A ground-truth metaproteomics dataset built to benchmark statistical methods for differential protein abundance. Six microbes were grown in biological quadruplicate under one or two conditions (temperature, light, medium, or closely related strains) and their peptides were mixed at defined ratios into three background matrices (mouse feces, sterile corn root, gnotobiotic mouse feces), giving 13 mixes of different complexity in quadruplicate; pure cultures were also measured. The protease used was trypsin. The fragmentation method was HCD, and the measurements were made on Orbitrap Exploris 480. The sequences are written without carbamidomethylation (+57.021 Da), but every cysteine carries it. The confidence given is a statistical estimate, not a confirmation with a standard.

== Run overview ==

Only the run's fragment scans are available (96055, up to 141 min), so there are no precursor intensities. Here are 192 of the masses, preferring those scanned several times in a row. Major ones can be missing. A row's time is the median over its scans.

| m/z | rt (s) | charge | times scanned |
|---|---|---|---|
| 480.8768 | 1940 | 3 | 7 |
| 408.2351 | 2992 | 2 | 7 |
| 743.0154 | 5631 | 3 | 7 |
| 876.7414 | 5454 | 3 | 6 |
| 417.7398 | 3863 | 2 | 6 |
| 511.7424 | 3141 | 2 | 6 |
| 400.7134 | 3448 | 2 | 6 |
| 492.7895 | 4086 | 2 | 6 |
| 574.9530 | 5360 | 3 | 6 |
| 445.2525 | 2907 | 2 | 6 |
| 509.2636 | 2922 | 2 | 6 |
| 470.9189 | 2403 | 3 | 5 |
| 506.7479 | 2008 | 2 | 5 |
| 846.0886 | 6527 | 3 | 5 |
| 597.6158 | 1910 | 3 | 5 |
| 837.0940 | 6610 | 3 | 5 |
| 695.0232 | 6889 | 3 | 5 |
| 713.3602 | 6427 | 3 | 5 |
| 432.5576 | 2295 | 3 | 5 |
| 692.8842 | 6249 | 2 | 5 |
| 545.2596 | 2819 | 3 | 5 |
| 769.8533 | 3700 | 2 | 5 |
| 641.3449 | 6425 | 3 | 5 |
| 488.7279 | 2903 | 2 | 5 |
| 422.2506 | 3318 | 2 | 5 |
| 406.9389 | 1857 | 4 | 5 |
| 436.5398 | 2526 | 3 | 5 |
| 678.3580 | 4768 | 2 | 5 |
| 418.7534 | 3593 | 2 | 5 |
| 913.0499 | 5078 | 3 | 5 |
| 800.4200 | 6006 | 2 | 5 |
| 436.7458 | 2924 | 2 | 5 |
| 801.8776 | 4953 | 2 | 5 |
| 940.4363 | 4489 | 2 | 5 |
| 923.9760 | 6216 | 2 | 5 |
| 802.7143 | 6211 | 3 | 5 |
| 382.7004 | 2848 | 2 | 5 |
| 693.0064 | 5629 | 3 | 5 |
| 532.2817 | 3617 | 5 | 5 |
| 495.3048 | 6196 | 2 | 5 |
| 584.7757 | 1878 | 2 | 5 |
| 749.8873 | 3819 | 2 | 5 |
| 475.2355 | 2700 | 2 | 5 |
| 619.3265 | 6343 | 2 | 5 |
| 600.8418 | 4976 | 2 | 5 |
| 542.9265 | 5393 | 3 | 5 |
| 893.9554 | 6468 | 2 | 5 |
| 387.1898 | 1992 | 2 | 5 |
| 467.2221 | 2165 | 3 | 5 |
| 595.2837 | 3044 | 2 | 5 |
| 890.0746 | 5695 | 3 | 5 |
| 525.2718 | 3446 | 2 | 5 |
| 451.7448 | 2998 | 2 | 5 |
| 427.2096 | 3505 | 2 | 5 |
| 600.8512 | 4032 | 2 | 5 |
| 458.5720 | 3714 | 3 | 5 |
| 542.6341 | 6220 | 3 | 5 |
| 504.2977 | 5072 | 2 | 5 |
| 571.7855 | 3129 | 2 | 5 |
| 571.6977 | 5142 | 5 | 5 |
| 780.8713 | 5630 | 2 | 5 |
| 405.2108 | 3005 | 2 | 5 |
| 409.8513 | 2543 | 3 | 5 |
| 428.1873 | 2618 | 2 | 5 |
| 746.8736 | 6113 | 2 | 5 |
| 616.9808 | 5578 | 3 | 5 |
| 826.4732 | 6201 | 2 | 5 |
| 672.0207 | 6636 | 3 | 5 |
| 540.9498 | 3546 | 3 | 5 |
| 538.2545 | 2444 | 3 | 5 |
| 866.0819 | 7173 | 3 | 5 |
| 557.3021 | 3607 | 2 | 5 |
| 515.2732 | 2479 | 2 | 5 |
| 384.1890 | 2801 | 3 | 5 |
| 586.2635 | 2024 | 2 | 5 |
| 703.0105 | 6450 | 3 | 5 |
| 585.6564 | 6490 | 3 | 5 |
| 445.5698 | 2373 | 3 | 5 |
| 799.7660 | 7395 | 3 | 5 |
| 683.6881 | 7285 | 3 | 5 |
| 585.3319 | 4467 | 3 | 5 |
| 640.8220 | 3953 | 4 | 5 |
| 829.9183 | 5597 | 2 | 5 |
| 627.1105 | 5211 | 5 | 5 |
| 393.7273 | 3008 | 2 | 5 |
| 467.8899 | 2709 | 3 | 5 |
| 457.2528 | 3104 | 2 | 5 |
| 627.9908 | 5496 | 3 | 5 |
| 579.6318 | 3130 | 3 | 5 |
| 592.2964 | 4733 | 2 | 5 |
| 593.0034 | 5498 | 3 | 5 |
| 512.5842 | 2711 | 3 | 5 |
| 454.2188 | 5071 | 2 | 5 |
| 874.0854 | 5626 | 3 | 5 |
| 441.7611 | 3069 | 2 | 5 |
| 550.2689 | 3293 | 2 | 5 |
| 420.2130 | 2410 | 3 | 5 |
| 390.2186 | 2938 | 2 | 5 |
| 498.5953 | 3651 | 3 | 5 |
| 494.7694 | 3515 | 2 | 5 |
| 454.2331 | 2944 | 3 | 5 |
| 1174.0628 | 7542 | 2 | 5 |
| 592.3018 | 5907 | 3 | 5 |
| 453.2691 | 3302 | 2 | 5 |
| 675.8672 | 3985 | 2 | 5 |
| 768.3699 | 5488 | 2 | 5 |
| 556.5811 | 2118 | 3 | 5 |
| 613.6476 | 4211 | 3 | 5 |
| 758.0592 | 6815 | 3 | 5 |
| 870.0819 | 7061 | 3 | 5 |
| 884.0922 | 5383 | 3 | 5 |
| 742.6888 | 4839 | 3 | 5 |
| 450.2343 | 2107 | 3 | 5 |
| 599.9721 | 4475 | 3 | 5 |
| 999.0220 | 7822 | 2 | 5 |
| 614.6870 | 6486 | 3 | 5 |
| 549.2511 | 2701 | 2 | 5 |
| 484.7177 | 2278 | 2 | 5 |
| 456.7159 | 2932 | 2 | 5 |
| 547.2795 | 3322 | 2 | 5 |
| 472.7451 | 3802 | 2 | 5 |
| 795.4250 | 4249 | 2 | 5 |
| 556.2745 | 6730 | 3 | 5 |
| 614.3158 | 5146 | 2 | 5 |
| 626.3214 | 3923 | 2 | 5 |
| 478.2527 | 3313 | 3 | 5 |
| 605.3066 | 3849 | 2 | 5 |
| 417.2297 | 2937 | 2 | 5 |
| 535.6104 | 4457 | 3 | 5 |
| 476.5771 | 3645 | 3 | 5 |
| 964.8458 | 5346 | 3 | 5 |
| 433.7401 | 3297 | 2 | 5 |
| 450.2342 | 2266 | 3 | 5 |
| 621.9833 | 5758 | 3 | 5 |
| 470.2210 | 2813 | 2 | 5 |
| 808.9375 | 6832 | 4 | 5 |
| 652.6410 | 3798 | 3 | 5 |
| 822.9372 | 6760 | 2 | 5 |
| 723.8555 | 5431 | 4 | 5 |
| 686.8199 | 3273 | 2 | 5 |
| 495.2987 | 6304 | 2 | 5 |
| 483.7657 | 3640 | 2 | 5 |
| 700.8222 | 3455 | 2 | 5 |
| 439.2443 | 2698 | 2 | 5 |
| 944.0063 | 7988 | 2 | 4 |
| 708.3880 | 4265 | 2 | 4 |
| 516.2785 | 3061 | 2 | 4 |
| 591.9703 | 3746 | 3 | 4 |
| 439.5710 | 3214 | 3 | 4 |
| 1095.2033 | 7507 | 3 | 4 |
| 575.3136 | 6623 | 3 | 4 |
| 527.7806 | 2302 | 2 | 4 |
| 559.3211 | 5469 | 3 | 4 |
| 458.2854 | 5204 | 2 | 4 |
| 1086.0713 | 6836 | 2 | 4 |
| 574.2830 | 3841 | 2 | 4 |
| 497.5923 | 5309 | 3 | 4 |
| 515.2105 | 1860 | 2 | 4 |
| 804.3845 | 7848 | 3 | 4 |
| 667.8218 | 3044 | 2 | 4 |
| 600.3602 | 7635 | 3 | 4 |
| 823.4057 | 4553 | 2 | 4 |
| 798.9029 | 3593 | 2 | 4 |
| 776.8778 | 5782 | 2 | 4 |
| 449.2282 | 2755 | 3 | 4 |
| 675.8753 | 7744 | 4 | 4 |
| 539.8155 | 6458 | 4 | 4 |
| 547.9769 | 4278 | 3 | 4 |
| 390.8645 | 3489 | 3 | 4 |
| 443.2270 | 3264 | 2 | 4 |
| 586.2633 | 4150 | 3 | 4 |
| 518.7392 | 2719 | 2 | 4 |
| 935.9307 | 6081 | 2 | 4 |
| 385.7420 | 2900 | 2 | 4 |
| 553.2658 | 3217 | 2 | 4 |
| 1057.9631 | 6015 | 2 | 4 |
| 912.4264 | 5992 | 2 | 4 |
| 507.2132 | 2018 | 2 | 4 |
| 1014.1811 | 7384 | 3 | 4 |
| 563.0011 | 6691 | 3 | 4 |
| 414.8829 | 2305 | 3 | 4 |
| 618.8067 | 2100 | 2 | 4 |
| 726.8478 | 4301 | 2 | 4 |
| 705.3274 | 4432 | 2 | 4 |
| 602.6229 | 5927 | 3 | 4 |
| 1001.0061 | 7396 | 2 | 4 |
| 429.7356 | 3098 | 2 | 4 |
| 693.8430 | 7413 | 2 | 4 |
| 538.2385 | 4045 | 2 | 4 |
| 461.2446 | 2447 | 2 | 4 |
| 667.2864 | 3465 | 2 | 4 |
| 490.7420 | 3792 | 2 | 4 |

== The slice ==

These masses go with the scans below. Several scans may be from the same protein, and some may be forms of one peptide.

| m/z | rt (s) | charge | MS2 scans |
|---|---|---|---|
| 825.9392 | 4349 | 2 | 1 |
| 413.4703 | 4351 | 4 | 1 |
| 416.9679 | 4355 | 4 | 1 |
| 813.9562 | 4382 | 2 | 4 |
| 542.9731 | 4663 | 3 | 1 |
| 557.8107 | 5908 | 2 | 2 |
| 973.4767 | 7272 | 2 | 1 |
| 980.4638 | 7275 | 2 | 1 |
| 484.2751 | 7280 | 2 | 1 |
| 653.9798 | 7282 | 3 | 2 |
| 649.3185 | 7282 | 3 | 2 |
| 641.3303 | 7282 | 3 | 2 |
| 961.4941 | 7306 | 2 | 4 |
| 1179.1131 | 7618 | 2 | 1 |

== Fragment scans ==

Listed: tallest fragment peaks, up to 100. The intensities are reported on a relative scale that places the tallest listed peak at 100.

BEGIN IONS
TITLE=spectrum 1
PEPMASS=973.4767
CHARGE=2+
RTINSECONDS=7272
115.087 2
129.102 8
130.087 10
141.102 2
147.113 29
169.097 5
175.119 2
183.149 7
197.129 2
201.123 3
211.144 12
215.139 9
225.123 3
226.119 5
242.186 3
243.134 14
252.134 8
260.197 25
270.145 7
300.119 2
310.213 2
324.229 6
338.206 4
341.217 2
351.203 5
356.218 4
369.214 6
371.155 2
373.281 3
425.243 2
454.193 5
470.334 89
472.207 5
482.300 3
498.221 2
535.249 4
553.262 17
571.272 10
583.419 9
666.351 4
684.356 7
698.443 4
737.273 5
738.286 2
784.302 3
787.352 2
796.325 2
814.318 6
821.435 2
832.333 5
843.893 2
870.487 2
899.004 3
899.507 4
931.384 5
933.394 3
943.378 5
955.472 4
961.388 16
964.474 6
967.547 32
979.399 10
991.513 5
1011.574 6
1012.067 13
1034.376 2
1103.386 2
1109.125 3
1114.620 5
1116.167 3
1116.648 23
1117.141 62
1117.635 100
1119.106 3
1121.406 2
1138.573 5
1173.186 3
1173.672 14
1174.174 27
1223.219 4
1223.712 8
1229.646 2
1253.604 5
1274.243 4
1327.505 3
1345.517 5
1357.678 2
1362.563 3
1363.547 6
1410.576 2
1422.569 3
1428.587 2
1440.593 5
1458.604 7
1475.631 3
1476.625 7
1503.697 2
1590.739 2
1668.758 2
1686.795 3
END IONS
Putative peptide: ELLSSYDFPGDDIPIIK with an aluminium ion in place of three protons (+23.958 Da) (unlocalised)
ID confidence: 0.90
From: Elongation factor Tu (tuf1, Q1MIE3, Rhizobium johnstonii)
Peak annotations: 129.102 [y1-H2O], 130.087 [y1-NH3], 147.113 [y1], 215.139 [a2], 225.123 [b2-H2O], 242.186 [y2-H2O], 243.134 [b2], 260.197 [y2], 324.229 [int(IPI)], 338.206 [b3-H2O], 356.218 [b3], 373.281 [y3], 425.243 [b4-H2O], 470.334 [y4], 498.221 [int(PGDDI)], 583.419 [y5], 698.443 [y6], 787.352 [y14-NH3^2], 814.318 [b7-H2O], 832.333 [b7], 843.893 [y15-NH3^2], 870.487 [y8], 961.388 [b8-H2O], 964.474 [precursor-H2O^2], 967.547 [y9], 979.399 [b8], 1114.620 [y10], 1253.604 [y11], 1345.517 [b12-H2O], 1458.604 [b13-H2O], 1476.625 [b13], 1503.697 [y13], 1590.739 [y14], 1686.795 [y15-NH3]

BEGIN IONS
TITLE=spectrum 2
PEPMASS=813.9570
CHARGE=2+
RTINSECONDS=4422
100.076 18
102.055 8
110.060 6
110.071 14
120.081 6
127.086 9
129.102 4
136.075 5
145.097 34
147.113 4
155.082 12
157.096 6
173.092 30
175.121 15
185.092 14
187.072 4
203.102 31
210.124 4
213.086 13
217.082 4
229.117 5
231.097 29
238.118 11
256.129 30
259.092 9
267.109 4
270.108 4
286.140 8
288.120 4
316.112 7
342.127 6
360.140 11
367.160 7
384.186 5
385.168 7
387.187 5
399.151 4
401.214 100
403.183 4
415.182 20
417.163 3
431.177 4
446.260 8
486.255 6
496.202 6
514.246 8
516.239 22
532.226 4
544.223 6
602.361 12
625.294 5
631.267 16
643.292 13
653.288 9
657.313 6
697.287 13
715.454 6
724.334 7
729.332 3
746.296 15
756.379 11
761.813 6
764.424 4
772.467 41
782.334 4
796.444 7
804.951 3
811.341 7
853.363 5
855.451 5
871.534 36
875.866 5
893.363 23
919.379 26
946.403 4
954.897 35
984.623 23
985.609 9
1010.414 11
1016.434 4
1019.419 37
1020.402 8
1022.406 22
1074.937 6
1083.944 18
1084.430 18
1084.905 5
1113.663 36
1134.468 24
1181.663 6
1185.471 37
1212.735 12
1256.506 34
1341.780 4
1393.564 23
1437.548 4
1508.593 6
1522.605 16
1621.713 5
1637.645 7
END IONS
Putative peptide: VGEEVEIVGIRPTTK
ID confidence: 0.99
From: Elongation factor Tu (tuf1, Q1MIE3, Rhizobium johnstonii)
Peak annotations: 102.055 [imm. E], 129.102 [a2], 147.113 [y1], 157.096 [b2], 286.140 [b3], 316.112 [int(GEE)], 387.187 [a4], 415.182 [b4], 446.260 [y4], 486.255 [a5], 514.246 [b5], 602.361 [y5], 643.292 [b6], 715.454 [y6], 756.379 [b7], 764.424 [y14^2], 772.467 [y7], 804.951 [precursor-H2O^2], 855.451 [b8], 871.534 [y8], 984.623 [y9], 1113.663 [y10], 1181.663 [b11], 1212.735 [y11], 1341.780 [y12]
Another precursor seems to contribute: ATTEEASEVEHAYEFDDDPER, 3+, precursor 814.01. Ions: 173.092 [b2], 175.121 [y1], 401.214 [y3], 403.183 [b4], 516.239 [y4], 532.226 [b5], 631.267 [y5], 746.296 [y6], 893.363 [y7], 1022.406 [y8], 1185.471 [y9], 1256.506 [y10], 1393.564 [y11], 1522.605 [y12]

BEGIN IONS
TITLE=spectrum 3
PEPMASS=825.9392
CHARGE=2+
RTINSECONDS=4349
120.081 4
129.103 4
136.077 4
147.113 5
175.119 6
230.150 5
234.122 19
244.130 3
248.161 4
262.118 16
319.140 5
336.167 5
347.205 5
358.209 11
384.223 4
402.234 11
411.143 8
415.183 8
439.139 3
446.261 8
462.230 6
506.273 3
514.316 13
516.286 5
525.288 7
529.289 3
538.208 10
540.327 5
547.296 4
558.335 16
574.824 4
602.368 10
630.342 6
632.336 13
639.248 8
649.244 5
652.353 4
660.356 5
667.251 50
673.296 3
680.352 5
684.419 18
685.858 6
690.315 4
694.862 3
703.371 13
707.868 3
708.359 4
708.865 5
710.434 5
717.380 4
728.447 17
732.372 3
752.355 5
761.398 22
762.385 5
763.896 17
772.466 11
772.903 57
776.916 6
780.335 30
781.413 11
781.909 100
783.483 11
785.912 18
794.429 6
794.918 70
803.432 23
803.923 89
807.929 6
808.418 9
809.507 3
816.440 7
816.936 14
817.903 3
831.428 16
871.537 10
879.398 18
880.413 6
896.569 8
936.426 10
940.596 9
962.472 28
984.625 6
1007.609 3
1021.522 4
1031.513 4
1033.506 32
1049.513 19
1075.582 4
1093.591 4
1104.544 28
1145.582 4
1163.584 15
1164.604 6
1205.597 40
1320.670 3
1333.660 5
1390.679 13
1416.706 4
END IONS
Compared with scan 2, this peptide measures about 23.96 Da heavier. Recurring here: that scan's y1, y4, y5, y7, y8 and y9. Moved by the same mass: that scan's b4 to 439.139, b5 to 538.208, b6 to 667.251, b7 to 780.335, b8 to 879.398.
Putative peptide: VGEEVEIVGIRPTTK plus an aluminium ion in place of three protons (+23.958 Da), site not determined
ID confidence: 0.90
From: Elongation factor Tu (tuf1, Q1MIE3, Rhizobium johnstonii)
Peak annotations: 129.103 [a2], 147.113 [y1], 230.150 [y2-H2O], 248.161 [y2], 411.143 [a4], 439.139 [b4], 446.261 [y4], 538.208 [b5], 602.368 [y5], 649.244 [b6-H2O], 667.251 [b6], 772.466 [y7], 780.335 [b7], 816.936 [precursor-H2O^2], 871.537 [y8], 879.398 [b8], 936.426 [b9], 984.625 [y9], 1031.513 [b10-H2O], 1049.513 [b10], 1205.597 [b11]

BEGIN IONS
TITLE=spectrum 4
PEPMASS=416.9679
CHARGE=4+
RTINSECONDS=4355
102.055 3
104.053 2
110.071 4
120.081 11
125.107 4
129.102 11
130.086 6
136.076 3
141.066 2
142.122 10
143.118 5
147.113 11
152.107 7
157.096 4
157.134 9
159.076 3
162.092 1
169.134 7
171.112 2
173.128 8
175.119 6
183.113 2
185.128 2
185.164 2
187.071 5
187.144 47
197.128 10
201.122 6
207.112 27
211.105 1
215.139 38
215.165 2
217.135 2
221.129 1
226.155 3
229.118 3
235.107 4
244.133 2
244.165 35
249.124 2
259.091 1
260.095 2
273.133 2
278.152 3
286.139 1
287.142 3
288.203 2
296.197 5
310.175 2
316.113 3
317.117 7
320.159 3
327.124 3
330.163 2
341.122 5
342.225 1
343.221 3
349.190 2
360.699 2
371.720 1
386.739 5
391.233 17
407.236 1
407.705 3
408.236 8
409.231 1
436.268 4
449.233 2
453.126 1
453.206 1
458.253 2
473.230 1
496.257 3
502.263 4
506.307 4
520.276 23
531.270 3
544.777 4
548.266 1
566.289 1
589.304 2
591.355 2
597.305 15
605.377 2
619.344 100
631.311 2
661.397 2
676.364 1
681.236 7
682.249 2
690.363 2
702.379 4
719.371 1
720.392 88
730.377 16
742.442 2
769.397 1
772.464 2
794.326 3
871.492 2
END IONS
Putative peptide: VGEEVEIVGIRPTTK and a calcium ion in place of two protons (+37.947 Da), position not fixed by the fragments
ID confidence: 0.40
From: Elongation factor Tu (tuf1, Q1MIE3, Rhizobium johnstonii), if the peptide is right
Peak annotations: 102.055 [imm. E], 129.102 [a2], 130.086 [y1-NH3], 147.113 [y1], 157.096 [b2], 286.139 [b3], 386.739 [y7^2], 436.268 [y8^2], 453.126 [b4], 681.236 [b6], 690.363 [y12^2], 772.464 [y7], 794.326 [b7]

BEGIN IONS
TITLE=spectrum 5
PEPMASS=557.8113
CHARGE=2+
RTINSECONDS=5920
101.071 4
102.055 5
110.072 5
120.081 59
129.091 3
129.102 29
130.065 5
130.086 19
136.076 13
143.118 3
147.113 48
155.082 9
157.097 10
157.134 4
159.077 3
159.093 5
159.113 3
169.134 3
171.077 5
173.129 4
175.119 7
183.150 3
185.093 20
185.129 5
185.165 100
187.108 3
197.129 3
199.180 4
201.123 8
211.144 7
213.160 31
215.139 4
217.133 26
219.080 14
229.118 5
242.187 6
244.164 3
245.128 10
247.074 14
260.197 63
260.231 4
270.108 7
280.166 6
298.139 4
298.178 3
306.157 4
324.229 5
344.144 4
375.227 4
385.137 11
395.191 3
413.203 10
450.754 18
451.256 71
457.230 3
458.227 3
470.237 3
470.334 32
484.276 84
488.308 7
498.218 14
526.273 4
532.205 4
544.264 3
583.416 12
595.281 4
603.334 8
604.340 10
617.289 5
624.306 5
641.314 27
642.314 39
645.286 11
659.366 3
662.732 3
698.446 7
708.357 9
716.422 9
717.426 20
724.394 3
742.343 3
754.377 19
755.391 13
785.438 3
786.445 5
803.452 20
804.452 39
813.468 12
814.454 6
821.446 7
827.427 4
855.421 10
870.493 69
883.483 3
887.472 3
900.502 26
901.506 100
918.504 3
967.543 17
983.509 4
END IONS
Against scan 1, the neutral mass is about 831.33 Da lighter. Shared peaks include that scan's y1, y2, y4, y5, y6, y8 and y9. Shifted by that mass: that scan's b13 to 645.286 (b6 here).
Putative peptide: FPGDDIPIIK
ID confidence: 0.99
From: Elongation factor Tu (tuf1, Q1MIE3, Rhizobium johnstonii)
Peak annotations: 120.081 [imm. F], 129.102 [y1-H2O], 130.086 [y1-NH3], 147.113 [y1], 217.133 [a2], 242.187 [y2-H2O], 245.128 [b2], 260.197 [y2], 270.108 [int(PGD)], 324.229 [int(IPI)], 344.144 [int(DDI)], 385.137 [int(PGDD)], 470.334 [y4], 484.276 [y9^2], 498.218 [int(PGDDI)], 532.205 [b5], 583.416 [y5], 617.289 [a6], 645.286 [b6], 698.446 [y6], 742.343 [b7], 813.468 [y7], 827.427 [a8], 855.421 [b8], 870.493 [y8], 967.543 [y9]

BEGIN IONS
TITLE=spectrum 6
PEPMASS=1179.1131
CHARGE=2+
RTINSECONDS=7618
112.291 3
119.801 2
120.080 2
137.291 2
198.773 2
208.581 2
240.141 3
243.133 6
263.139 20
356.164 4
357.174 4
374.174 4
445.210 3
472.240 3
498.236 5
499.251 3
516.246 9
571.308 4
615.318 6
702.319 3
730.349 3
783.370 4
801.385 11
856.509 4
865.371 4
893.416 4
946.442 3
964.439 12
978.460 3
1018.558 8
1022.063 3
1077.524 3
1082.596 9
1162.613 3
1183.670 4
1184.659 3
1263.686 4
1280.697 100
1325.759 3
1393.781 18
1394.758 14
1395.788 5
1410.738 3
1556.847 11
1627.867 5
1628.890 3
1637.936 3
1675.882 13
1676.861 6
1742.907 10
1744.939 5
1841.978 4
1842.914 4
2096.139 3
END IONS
Putative peptide: ELMAAVDAYIPTPERPINLPF
ID confidence: 0.99
From: Elongation factor Tu (tuf1, Q1MIE3, Rhizobium johnstonii)
Peak annotations: 120.080 [imm. F], 243.133 [b2], 263.139 [y2], 356.164 [b3-H2O], 357.174 [int(AAVD)], 374.174 [b3], 445.210 [b4], 498.236 [b5-H2O], 516.246 [b5], 615.318 [b6], 730.349 [b7], 783.370 [b8-H2O], 801.385 [b8], 856.509 [y7], 946.442 [b9-H2O], 964.439 [b9], 1077.524 [b10], 1082.596 [y9], 1280.697 [y11], 1393.781 [y12], 1556.847 [y13], 1627.867 [y14], 1742.907 [y15], 1841.978 [y16]

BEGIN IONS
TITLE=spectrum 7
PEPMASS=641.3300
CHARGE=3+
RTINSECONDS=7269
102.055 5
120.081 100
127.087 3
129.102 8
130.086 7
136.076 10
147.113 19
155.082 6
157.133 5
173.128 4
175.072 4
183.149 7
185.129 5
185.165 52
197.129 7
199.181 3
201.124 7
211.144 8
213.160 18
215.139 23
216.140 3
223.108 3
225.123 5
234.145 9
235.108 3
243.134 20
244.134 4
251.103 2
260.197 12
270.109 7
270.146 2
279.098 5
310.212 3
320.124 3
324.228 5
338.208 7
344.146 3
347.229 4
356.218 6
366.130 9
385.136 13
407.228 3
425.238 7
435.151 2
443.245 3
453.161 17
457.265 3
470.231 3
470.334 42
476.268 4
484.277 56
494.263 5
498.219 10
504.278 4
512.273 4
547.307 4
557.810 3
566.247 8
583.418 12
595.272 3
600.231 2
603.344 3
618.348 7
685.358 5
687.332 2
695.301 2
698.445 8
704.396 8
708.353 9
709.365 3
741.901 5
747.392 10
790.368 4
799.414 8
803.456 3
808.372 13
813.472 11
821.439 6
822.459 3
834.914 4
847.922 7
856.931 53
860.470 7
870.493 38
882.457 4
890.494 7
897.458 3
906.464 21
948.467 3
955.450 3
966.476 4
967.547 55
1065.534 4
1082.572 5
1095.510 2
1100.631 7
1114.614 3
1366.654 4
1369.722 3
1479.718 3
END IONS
Compared with scan 1, the neutral mass is about 23.97 Da lighter. The peaks in common include scan 1's y1, y2, y4, y5, y6, y8, y9 and y10. Shifted by that mass: scan 1's b7 to 808.372.
Putative peptide: ELLSSYDFPGDDIPIIK
ID confidence: 0.99
From: Elongation factor Tu (tuf1, Q1MIE3, Rhizobium johnstonii)
Peak annotations: 102.055 [a1], 120.081 [imm. F], 127.087 [int(PG-CO)], 129.102 [y1-H2O], 130.086 [y1-NH3], 136.076 [imm. Y], 147.113 [y1], 155.082 [int(PG)], 173.128 [int(LS-CO)], 175.072 [int(SS)], 183.149 [int(IP-CO)], 201.124 [int(LS)], 211.144 [int(IP)], 215.139 [a2], 216.140 [a2+i], 223.108 [int(SY-CO)], 225.123 [b2-H2O], 243.134 [b2], 251.103 [int(SY)], 260.197 [y2], 270.109 [int(PGD)], 279.098 [int(YD)], 324.228 [int(IPI)], 338.208 [b3-H2O], 344.146 [int(DDI)], 356.218 [b3], 366.130 [int(SYD)], 385.136 [int(PGDD)], 425.238 [b4-H2O], 443.245 [b4], 453.161 [int(SSYD)], 470.334 [y4], 484.277 [y9^2], 498.219 [int(PGDDI)], 512.273 [b5-H2O], 557.810 [y10^2], 583.418 [y5], 595.272 [int(PGDDIP)], 698.445 [y6], 790.368 [b7-H2O], 808.372 [b7], 813.472 [y7], 870.493 [y8], 967.547 [y9], 1114.614 [y10]
Another precursor seems to contribute: ALATALAPLPLSVTVVETR, 3+, precursor 641.38. Ions: 185.129 [b2], 504.278 [y4], 603.344 [y5], 704.396 [y6], 803.456 [y7], 890.494 [y8], 1100.631 [y10]

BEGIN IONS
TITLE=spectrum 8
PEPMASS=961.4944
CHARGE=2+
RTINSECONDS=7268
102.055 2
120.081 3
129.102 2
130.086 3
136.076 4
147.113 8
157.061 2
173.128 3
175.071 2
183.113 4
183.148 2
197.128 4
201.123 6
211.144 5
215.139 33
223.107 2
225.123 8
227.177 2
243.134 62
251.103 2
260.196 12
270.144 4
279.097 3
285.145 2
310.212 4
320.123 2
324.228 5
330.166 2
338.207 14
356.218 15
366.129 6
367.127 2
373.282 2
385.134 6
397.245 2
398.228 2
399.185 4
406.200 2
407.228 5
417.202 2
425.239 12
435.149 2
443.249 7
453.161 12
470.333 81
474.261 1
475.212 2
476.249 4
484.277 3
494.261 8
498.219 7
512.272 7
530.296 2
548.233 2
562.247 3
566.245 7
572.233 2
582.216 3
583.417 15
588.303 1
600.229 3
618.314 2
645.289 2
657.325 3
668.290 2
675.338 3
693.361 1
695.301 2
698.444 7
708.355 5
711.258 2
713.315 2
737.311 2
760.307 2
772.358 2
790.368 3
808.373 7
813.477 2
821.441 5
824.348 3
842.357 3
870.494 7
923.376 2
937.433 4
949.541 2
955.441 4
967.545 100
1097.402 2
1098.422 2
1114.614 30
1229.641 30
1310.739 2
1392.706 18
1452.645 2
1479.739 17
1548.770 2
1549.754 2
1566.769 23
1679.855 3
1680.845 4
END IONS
Same neutral mass as scan 7, at another charge and at about the same time. Shared peaks include that scan's y4, y5, y6, y7, y8, y9, y9^2 and y10.
Putative peptide: ELLSSYDFPGDDIPIIK
ID confidence: 0.99
From: Elongation factor Tu (tuf1, Q1MIE3, Rhizobium johnstonii)
Peak annotations: 102.055 [a1], 120.081 [imm. F], 129.102 [y1-H2O], 130.086 [y1-NH3], 136.076 [imm. Y], 147.113 [y1], 157.061 [int(SS-H2O)], 173.128 [int(LS-CO)], 175.071 [int(SS)], 183.113 [int(LS-H2O)], 183.148 [int(IP-CO)], 201.123 [int(LS)], 211.144 [int(IP)], 215.139 [a2], 223.107 [int(SY-CO)], 225.123 [b2-H2O], 227.177 [int(LL)], 243.134 [b2], 251.103 [int(SY)], 260.196 [y2], 279.097 [int(YD)], 324.228 [int(IPI)], 338.207 [b3-H2O], 356.218 [b3], 366.129 [int(SYD)], 373.282 [y3], 385.134 [int(PGDD)], 425.239 [b4-H2O], 443.249 [b4], 453.161 [int(SSYD)], 470.333 [y4], 484.277 [y9^2], 498.219 [int(PGDDI)], 512.272 [b5-H2O], 583.417 [y5], 675.338 [b6-H2O], 698.444 [y6], 790.368 [b7-H2O], 808.373 [b7], 813.477 [y7], 870.494 [y8], 937.433 [b8-H2O], 949.541 [y9-H2O], 955.441 [b8], 967.545 [y9], 1114.614 [y10], 1229.641 [y11], 1392.706 [y12], 1452.645 [b13], 1479.739 [y13], 1548.770 [y14-H2O], 1549.754 [y14-NH3], 1566.769 [y14], 1679.855 [y15], 1680.845 [y15+i]

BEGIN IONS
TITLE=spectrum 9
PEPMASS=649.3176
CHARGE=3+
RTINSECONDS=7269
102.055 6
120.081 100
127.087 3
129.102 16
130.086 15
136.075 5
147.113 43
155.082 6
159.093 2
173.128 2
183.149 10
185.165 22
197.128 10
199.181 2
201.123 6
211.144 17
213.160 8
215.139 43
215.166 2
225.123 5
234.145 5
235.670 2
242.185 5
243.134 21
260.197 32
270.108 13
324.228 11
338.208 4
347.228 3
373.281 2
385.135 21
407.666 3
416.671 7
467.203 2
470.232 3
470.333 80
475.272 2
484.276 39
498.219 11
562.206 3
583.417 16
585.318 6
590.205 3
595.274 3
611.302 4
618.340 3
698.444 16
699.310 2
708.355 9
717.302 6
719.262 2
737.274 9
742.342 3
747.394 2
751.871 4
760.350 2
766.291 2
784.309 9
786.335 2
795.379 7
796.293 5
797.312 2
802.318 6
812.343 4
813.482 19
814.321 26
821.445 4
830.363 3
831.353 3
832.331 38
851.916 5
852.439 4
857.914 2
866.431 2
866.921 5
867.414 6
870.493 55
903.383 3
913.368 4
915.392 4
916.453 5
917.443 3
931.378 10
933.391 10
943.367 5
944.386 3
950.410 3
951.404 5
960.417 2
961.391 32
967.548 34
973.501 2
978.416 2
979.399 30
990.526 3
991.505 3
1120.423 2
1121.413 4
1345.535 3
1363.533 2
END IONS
Same neutral mass and time as scan 1, whose b8, y2, y3, y4, y5, y6, y8 and y9 are here too. So this is probably the same peptide, though this scan can't settle it alone.
Putative peptide: no peptide assigned

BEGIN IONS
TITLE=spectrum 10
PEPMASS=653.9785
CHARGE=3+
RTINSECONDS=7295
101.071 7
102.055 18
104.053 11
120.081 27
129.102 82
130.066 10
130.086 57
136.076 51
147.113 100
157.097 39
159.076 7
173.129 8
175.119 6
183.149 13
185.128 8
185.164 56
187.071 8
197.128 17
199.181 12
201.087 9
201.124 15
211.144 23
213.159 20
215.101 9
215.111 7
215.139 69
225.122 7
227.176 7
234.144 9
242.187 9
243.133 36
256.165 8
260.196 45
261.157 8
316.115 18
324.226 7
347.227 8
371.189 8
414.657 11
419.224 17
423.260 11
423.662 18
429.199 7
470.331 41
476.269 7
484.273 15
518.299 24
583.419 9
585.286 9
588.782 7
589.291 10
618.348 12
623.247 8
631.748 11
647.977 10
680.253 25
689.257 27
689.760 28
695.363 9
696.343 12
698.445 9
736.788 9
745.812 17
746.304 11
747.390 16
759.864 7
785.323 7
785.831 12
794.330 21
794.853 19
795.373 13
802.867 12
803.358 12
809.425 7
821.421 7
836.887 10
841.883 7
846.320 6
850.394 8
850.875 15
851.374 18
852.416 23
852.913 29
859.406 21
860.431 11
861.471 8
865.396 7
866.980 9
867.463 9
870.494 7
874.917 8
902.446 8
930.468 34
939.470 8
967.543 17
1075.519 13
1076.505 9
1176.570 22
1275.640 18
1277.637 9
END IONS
Relative to scan 8, the neutral mass is about 37.94 Da heavier. Recurring here: scan 8's y1, y2, y4, y5, y6, y8, y9 and y9^2. Moved by the same mass: that scan's b7 to 846.320.
Putative peptide: ELLSSYDFPGDDIPIIK with a calcium ion in place of two protons (+37.947 Da) (unlocalised)
ID confidence: 0.90
From: Elongation factor Tu (tuf1, Q1MIE3, Rhizobium johnstonii)
Peak annotations: 102.055 [a1], 120.081 [imm. F], 129.102 [y1-H2O], 130.086 [y1-NH3], 136.076 [imm. Y], 147.113 [y1], 215.139 [a2], 225.122 [b2-H2O], 242.187 [y2-H2O], 243.133 [b2], 260.196 [y2], 324.226 [int(IPI)], 470.331 [y4], 484.273 [y9^2], 583.419 [y5], 647.977 [precursor-H2O^3], 698.445 [y6], 802.867 [y14^2], 846.320 [b7], 850.394 [y15-H2O^2], 859.406 [y15^2], 870.494 [y8], 967.543 [y9]

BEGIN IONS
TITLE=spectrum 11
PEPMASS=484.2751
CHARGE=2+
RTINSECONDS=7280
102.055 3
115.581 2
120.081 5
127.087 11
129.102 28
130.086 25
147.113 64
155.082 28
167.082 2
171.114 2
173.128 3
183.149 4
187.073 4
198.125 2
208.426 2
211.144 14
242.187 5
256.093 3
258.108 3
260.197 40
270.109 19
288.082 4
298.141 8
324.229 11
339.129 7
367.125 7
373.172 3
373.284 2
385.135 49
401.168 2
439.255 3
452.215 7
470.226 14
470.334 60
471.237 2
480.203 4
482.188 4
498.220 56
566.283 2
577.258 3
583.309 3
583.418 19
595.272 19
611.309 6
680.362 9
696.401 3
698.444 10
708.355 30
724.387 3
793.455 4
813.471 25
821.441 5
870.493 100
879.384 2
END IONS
Relative to scan 5, the neutral mass is about 147.07 Da lighter. Recurring here: scan 5's y1, y2, y4, y5, y6, y7 and y8. Moved by the same mass: that scan's b5 to 385.135 (b4 here), b6 to 498.220 (b5 here), b7 to 595.272 (b6 here), b8 to 708.355 (b7 here).
Putative peptide: PGDDIPIIK
ID confidence: 0.99
From: Elongation factor Tu (tuf1, Q1MIE3, Rhizobium johnstonii)
Peak annotations: 127.087 [a2], 129.102 [y1-H2O], 130.086 [y1-NH3], 147.113 [y1], 155.082 [b2], 183.149 [int(IP-CO)], 211.144 [int(IP)], 242.187 [y2-H2O], 260.197 [y2], 270.109 [b3], 288.082 [int(GDD)], 324.229 [int(IPI)], 367.125 [b4-H2O], 373.284 [y3], 385.135 [b4], 401.168 [int(GDDI)], 439.255 [int(DIPI)], 470.226 [a5], 470.334 [y4], 498.220 [b5], 577.258 [b6-H2O], 583.418 [y5], 595.272 [b6], 680.362 [a7], 698.444 [y6], 708.355 [b7], 813.471 [y7], 821.441 [b8], 870.493 [y8]

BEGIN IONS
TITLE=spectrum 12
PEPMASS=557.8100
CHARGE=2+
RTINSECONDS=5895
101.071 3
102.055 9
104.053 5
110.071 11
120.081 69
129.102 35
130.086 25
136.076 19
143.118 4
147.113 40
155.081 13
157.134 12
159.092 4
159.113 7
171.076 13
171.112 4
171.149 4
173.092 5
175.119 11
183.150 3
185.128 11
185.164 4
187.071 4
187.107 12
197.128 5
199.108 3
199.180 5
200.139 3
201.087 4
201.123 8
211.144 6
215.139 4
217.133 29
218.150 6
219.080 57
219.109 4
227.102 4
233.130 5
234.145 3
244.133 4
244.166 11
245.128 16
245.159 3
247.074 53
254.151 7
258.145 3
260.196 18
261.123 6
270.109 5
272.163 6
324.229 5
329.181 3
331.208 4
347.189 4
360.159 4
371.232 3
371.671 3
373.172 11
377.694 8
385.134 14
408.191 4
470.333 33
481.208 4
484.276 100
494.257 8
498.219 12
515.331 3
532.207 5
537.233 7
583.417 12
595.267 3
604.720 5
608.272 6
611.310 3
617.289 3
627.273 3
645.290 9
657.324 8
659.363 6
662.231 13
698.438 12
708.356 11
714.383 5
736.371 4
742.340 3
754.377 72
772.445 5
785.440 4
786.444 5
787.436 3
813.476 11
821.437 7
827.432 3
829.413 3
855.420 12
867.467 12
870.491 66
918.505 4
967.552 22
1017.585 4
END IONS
The same precursor as scan 5 and at about the same time. Recurring here: scan 5's y2, y4, y5, y6, y7, y8, y9 and y9^2.
Putative peptide: FPGDDIPIIK
ID confidence: 0.99
From: Elongation factor Tu (tuf1, Q1MIE3, Rhizobium johnstonii)
Peak annotations: 120.081 [imm. F], 129.102 [y1-H2O], 130.086 [y1-NH3], 147.113 [y1], 155.081 [int(PG)], 183.150 [int(IP-CO)], 211.144 [int(IP)], 217.133 [a2], 245.128 [b2], 260.196 [y2], 270.109 [int(PGD)], 324.229 [int(IPI)], 385.134 [int(PGDD)], 470.333 [y4], 484.276 [y9^2], 498.219 [int(PGDDI)], 532.207 [b5], 583.417 [y5], 617.289 [a6], 627.273 [b6-H2O], 645.290 [b6], 698.438 [y6], 742.340 [b7], 813.476 [y7], 827.432 [a8], 855.420 [b8], 870.491 [y8], 967.552 [y9]

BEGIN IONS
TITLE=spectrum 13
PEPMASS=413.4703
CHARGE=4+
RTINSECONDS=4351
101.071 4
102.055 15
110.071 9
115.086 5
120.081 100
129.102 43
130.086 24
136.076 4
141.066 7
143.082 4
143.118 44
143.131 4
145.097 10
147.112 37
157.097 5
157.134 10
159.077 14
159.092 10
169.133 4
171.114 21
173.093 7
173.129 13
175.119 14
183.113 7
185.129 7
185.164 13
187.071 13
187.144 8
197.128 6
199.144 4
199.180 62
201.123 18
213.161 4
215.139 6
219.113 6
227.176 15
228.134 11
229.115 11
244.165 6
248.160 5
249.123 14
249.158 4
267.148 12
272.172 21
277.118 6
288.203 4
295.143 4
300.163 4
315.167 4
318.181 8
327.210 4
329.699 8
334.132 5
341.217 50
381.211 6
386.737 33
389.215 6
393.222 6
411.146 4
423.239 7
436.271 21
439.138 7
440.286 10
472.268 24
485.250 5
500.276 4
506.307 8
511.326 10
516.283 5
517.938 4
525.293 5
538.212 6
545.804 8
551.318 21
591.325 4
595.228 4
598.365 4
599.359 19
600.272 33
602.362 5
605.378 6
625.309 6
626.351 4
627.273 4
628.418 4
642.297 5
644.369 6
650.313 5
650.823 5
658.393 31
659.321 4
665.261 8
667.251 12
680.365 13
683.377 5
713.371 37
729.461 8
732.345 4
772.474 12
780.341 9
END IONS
The same neutral mass as scan 3, in a different charge state and at about the same time. The peaks in common include that scan's b4, b5, b6, b7, y1, y2, y5 and y7.
Putative peptide: VGEEVEIVGIRPTTK with an aluminium ion in place of three protons (+23.958 Da); the site is not settled
ID confidence: 0.90
From: Elongation factor Tu (tuf1, Q1MIE3, Rhizobium johnstonii)
Peak annotations: 102.055 [imm. E], 129.102 [a2], 130.086 [y1-NH3], 147.112 [y1], 157.097 [b2], 248.160 [y2], 386.737 [y7^2], 411.146 [a4], 436.271 [y8^2], 439.138 [b4], 517.938 [y14^3], 538.212 [b5], 602.362 [y5], 667.251 [b6], 683.377 [y12^2], 772.474 [y7], 780.341 [b7]

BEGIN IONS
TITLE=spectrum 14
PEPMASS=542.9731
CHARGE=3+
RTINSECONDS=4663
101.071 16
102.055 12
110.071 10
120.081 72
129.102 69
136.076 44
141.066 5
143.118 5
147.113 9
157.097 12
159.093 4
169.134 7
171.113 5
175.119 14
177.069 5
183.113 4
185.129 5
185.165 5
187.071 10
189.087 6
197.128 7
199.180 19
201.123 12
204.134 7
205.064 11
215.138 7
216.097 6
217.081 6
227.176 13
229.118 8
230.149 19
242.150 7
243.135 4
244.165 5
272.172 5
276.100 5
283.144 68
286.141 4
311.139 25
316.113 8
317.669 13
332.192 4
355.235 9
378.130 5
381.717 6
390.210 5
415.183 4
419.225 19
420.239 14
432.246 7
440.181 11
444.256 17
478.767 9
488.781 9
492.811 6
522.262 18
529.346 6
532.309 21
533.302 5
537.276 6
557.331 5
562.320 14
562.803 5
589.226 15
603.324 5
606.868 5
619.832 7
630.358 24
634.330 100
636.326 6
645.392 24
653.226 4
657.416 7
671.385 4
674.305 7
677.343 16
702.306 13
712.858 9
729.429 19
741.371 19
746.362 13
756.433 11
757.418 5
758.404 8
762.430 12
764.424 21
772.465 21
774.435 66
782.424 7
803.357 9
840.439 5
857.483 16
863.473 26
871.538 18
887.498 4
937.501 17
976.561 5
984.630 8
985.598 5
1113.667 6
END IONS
Same neutral mass as scan 2, in a different charge state, but 4 min later. Shared peaks include that scan's b3, b4, y1, y7, y8, y9, y10 and y14^2.
Putative peptide: VGEEVEIVGIRPTTK
ID confidence: 0.99
From: Elongation factor Tu (tuf1, Q1MIE3, Rhizobium johnstonii)
Peak annotations: 102.055 [imm. E], 129.102 [a2], 147.113 [y1], 157.097 [b2], 230.149 [y2-H2O], 286.141 [b3], 415.183 [b4], 492.811 [y9^2], 557.331 [y10^2], 606.868 [y11^2], 671.385 [y12^2], 764.424 [y14^2], 772.465 [y7], 871.538 [y8], 984.630 [y9], 1113.667 [y10]
Another precursor seems to contribute: M(ox)GADDFITKPFSQR, 3+, precursor 543.60. Ions: 175.119 [y1], 205.064 [b2], 276.100 [b3], 390.210 [y3], 537.276 [y4], 634.330 [y5], 653.226 [b6], 762.430 [y6], 863.473 [y7], 976.561 [y8]

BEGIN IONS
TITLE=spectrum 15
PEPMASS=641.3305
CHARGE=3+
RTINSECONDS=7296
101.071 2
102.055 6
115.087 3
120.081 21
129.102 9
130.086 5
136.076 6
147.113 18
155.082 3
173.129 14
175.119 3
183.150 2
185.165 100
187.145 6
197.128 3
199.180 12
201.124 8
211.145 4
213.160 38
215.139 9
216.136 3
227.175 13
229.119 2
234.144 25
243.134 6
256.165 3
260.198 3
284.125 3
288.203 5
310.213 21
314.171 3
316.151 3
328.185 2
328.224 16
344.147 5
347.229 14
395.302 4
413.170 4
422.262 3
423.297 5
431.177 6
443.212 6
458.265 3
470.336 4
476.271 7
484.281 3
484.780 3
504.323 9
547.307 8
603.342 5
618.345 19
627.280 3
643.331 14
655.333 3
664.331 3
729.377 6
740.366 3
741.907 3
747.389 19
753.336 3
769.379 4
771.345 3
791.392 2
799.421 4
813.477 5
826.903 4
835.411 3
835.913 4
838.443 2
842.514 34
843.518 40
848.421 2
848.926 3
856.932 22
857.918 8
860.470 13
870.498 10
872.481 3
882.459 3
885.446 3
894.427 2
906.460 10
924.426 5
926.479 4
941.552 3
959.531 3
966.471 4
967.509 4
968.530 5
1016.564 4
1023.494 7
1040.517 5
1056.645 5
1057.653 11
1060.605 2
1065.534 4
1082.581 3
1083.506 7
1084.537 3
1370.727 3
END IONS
The same precursor as scan 7 and at about the same time. The peaks in common include scan 7's b2, y1, y2, y4, y7, y8 and y9^2.
Putative peptide: ELLSSYDFPGDDIPIIK
ID confidence: 0.90
From: Elongation factor Tu (tuf1, Q1MIE3, Rhizobium johnstonii)
Peak annotations: 102.055 [a1], 120.081 [imm. F], 129.102 [y1-H2O], 130.086 [y1-NH3], 136.076 [imm. Y], 147.113 [y1], 187.145 [y3^2], 215.139 [a2], 243.134 [b2], 260.198 [y2], 328.224 [a3], 470.336 [y4], 484.281 [y9^2], 484.780 [y9^2+i], 740.366 [y13^2], 813.477 [y7], 870.498 [y8]

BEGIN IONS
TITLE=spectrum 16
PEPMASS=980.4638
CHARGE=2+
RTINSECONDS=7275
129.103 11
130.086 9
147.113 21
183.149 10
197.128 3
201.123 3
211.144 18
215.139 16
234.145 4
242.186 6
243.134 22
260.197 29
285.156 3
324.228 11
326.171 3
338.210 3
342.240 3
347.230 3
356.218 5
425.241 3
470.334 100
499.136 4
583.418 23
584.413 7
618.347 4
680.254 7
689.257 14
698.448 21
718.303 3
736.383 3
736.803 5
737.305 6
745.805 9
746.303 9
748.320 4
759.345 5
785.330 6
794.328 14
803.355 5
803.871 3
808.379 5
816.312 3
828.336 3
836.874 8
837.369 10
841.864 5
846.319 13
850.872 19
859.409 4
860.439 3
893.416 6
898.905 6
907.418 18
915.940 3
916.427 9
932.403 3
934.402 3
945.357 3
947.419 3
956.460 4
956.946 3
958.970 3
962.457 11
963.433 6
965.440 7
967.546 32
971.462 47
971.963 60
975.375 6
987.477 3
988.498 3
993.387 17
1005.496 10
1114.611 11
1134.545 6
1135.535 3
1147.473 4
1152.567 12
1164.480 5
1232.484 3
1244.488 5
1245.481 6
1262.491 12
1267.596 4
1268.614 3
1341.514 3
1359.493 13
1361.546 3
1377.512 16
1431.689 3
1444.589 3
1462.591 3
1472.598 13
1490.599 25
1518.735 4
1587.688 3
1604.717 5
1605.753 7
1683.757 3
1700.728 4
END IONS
Same neutral mass as scan 10, in a different charge state and at about the same time. Shared peaks include that scan's b7, y1, y2, y4, y5, y6, y9 and y15^2.
Putative peptide: ELLSSYDFPGDDIPIIK + a calcium ion in place of two protons (+37.947 Da) (site open)
ID confidence: 0.90
From: Elongation factor Tu (tuf1, Q1MIE3, Rhizobium johnstonii)
Peak annotations: 129.103 [y1-H2O], 130.086 [y1-NH3], 147.113 [y1], 183.149 [int(IP-CO)], 201.123 [int(LS)], 211.144 [int(IP)], 215.139 [a2], 242.186 [y2-H2O], 243.134 [b2], 260.197 [y2], 324.228 [int(IPI)], 326.171 [int(DIP)], 338.210 [b3-H2O], 356.218 [b3], 425.241 [b4-H2O], 470.334 [y4], 583.418 [y5], 698.448 [y6], 759.345 [y13^2], 846.319 [b7], 859.409 [y15^2], 915.940 [y16^2], 967.546 [y9], 971.462 [precursor-H2O^2], 971.963 [precursor-H2O^2+i], 975.375 [b8-H2O], 993.387 [b8], 1114.611 [y10], 1244.488 [b11-H2O], 1245.481 [b11-H2O+i], 1262.491 [b11], 1267.596 [y11], 1359.493 [b12-H2O], 1377.512 [b12], 1472.598 [b13-H2O], 1490.599 [b13], 1587.688 [y14-NH3], 1604.717 [y14], 1700.728 [b15]

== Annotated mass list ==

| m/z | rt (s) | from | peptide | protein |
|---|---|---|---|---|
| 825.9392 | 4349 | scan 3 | VGEEVEIVGIRPTTK with an aluminium ion in place of three protons (+23.958 Da) (unlocalised) | tuf1 |
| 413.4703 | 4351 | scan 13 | VGEEVEIVGIRPTTK, carrying an aluminium ion in place of three protons (+23.958 Da) at an undetermined site | tuf1 |
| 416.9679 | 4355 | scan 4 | VGEEVEIVGIRPTTK, carrying a calcium ion in place of two protons (+37.947 Da) at an undetermined site (only a guess) | tuf1, if the peptide is right |
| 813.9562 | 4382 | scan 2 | VGEEVEIVGIRPTTK | tuf1 |
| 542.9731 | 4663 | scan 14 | VGEEVEIVGIRPTTK | tuf1 |
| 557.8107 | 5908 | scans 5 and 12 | FPGDDIPIIK | tuf1 |
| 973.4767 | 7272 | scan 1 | ELLSSYDFPGDDIPIIK with an aluminium ion in place of three protons (+23.958 Da); the site is not settled | tuf1 |
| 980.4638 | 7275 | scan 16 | ELLSSYDFPGDDIPIIK plus a calcium ion in place of two protons (+37.947 Da), site not determined | tuf1 |
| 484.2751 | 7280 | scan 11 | PGDDIPIIK | tuf1 |
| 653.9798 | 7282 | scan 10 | ELLSSYDFPGDDIPIIK with a calcium ion in place of two protons (+37.947 Da) (unlocalised) | tuf1 |
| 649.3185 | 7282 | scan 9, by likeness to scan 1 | ELLSSYDFPGDDIPIIK, carrying an aluminium ion in place of three protons (+23.958 Da) at an undetermined site | tuf1 |
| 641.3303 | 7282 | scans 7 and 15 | ELLSSYDFPGDDIPIIK | tuf1 |
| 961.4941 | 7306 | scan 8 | ELLSSYDFPGDDIPIIK | tuf1 |
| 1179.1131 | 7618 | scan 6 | ELMAAVDAYIPTPERPINLPF | tuf1 |

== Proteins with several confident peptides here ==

- Scans 1, 2, 3, 5, 6, 7, 8, 10, 11, 12, 13, 14, 15 and 16: 5 peptides of Elongation factor Tu (tuf1, Q1MIE3, Rhizobium johnstonii). These scans cover residues 151-167, 188-208 and 236-250 of its 391 residues. Scan 4 may belong here too.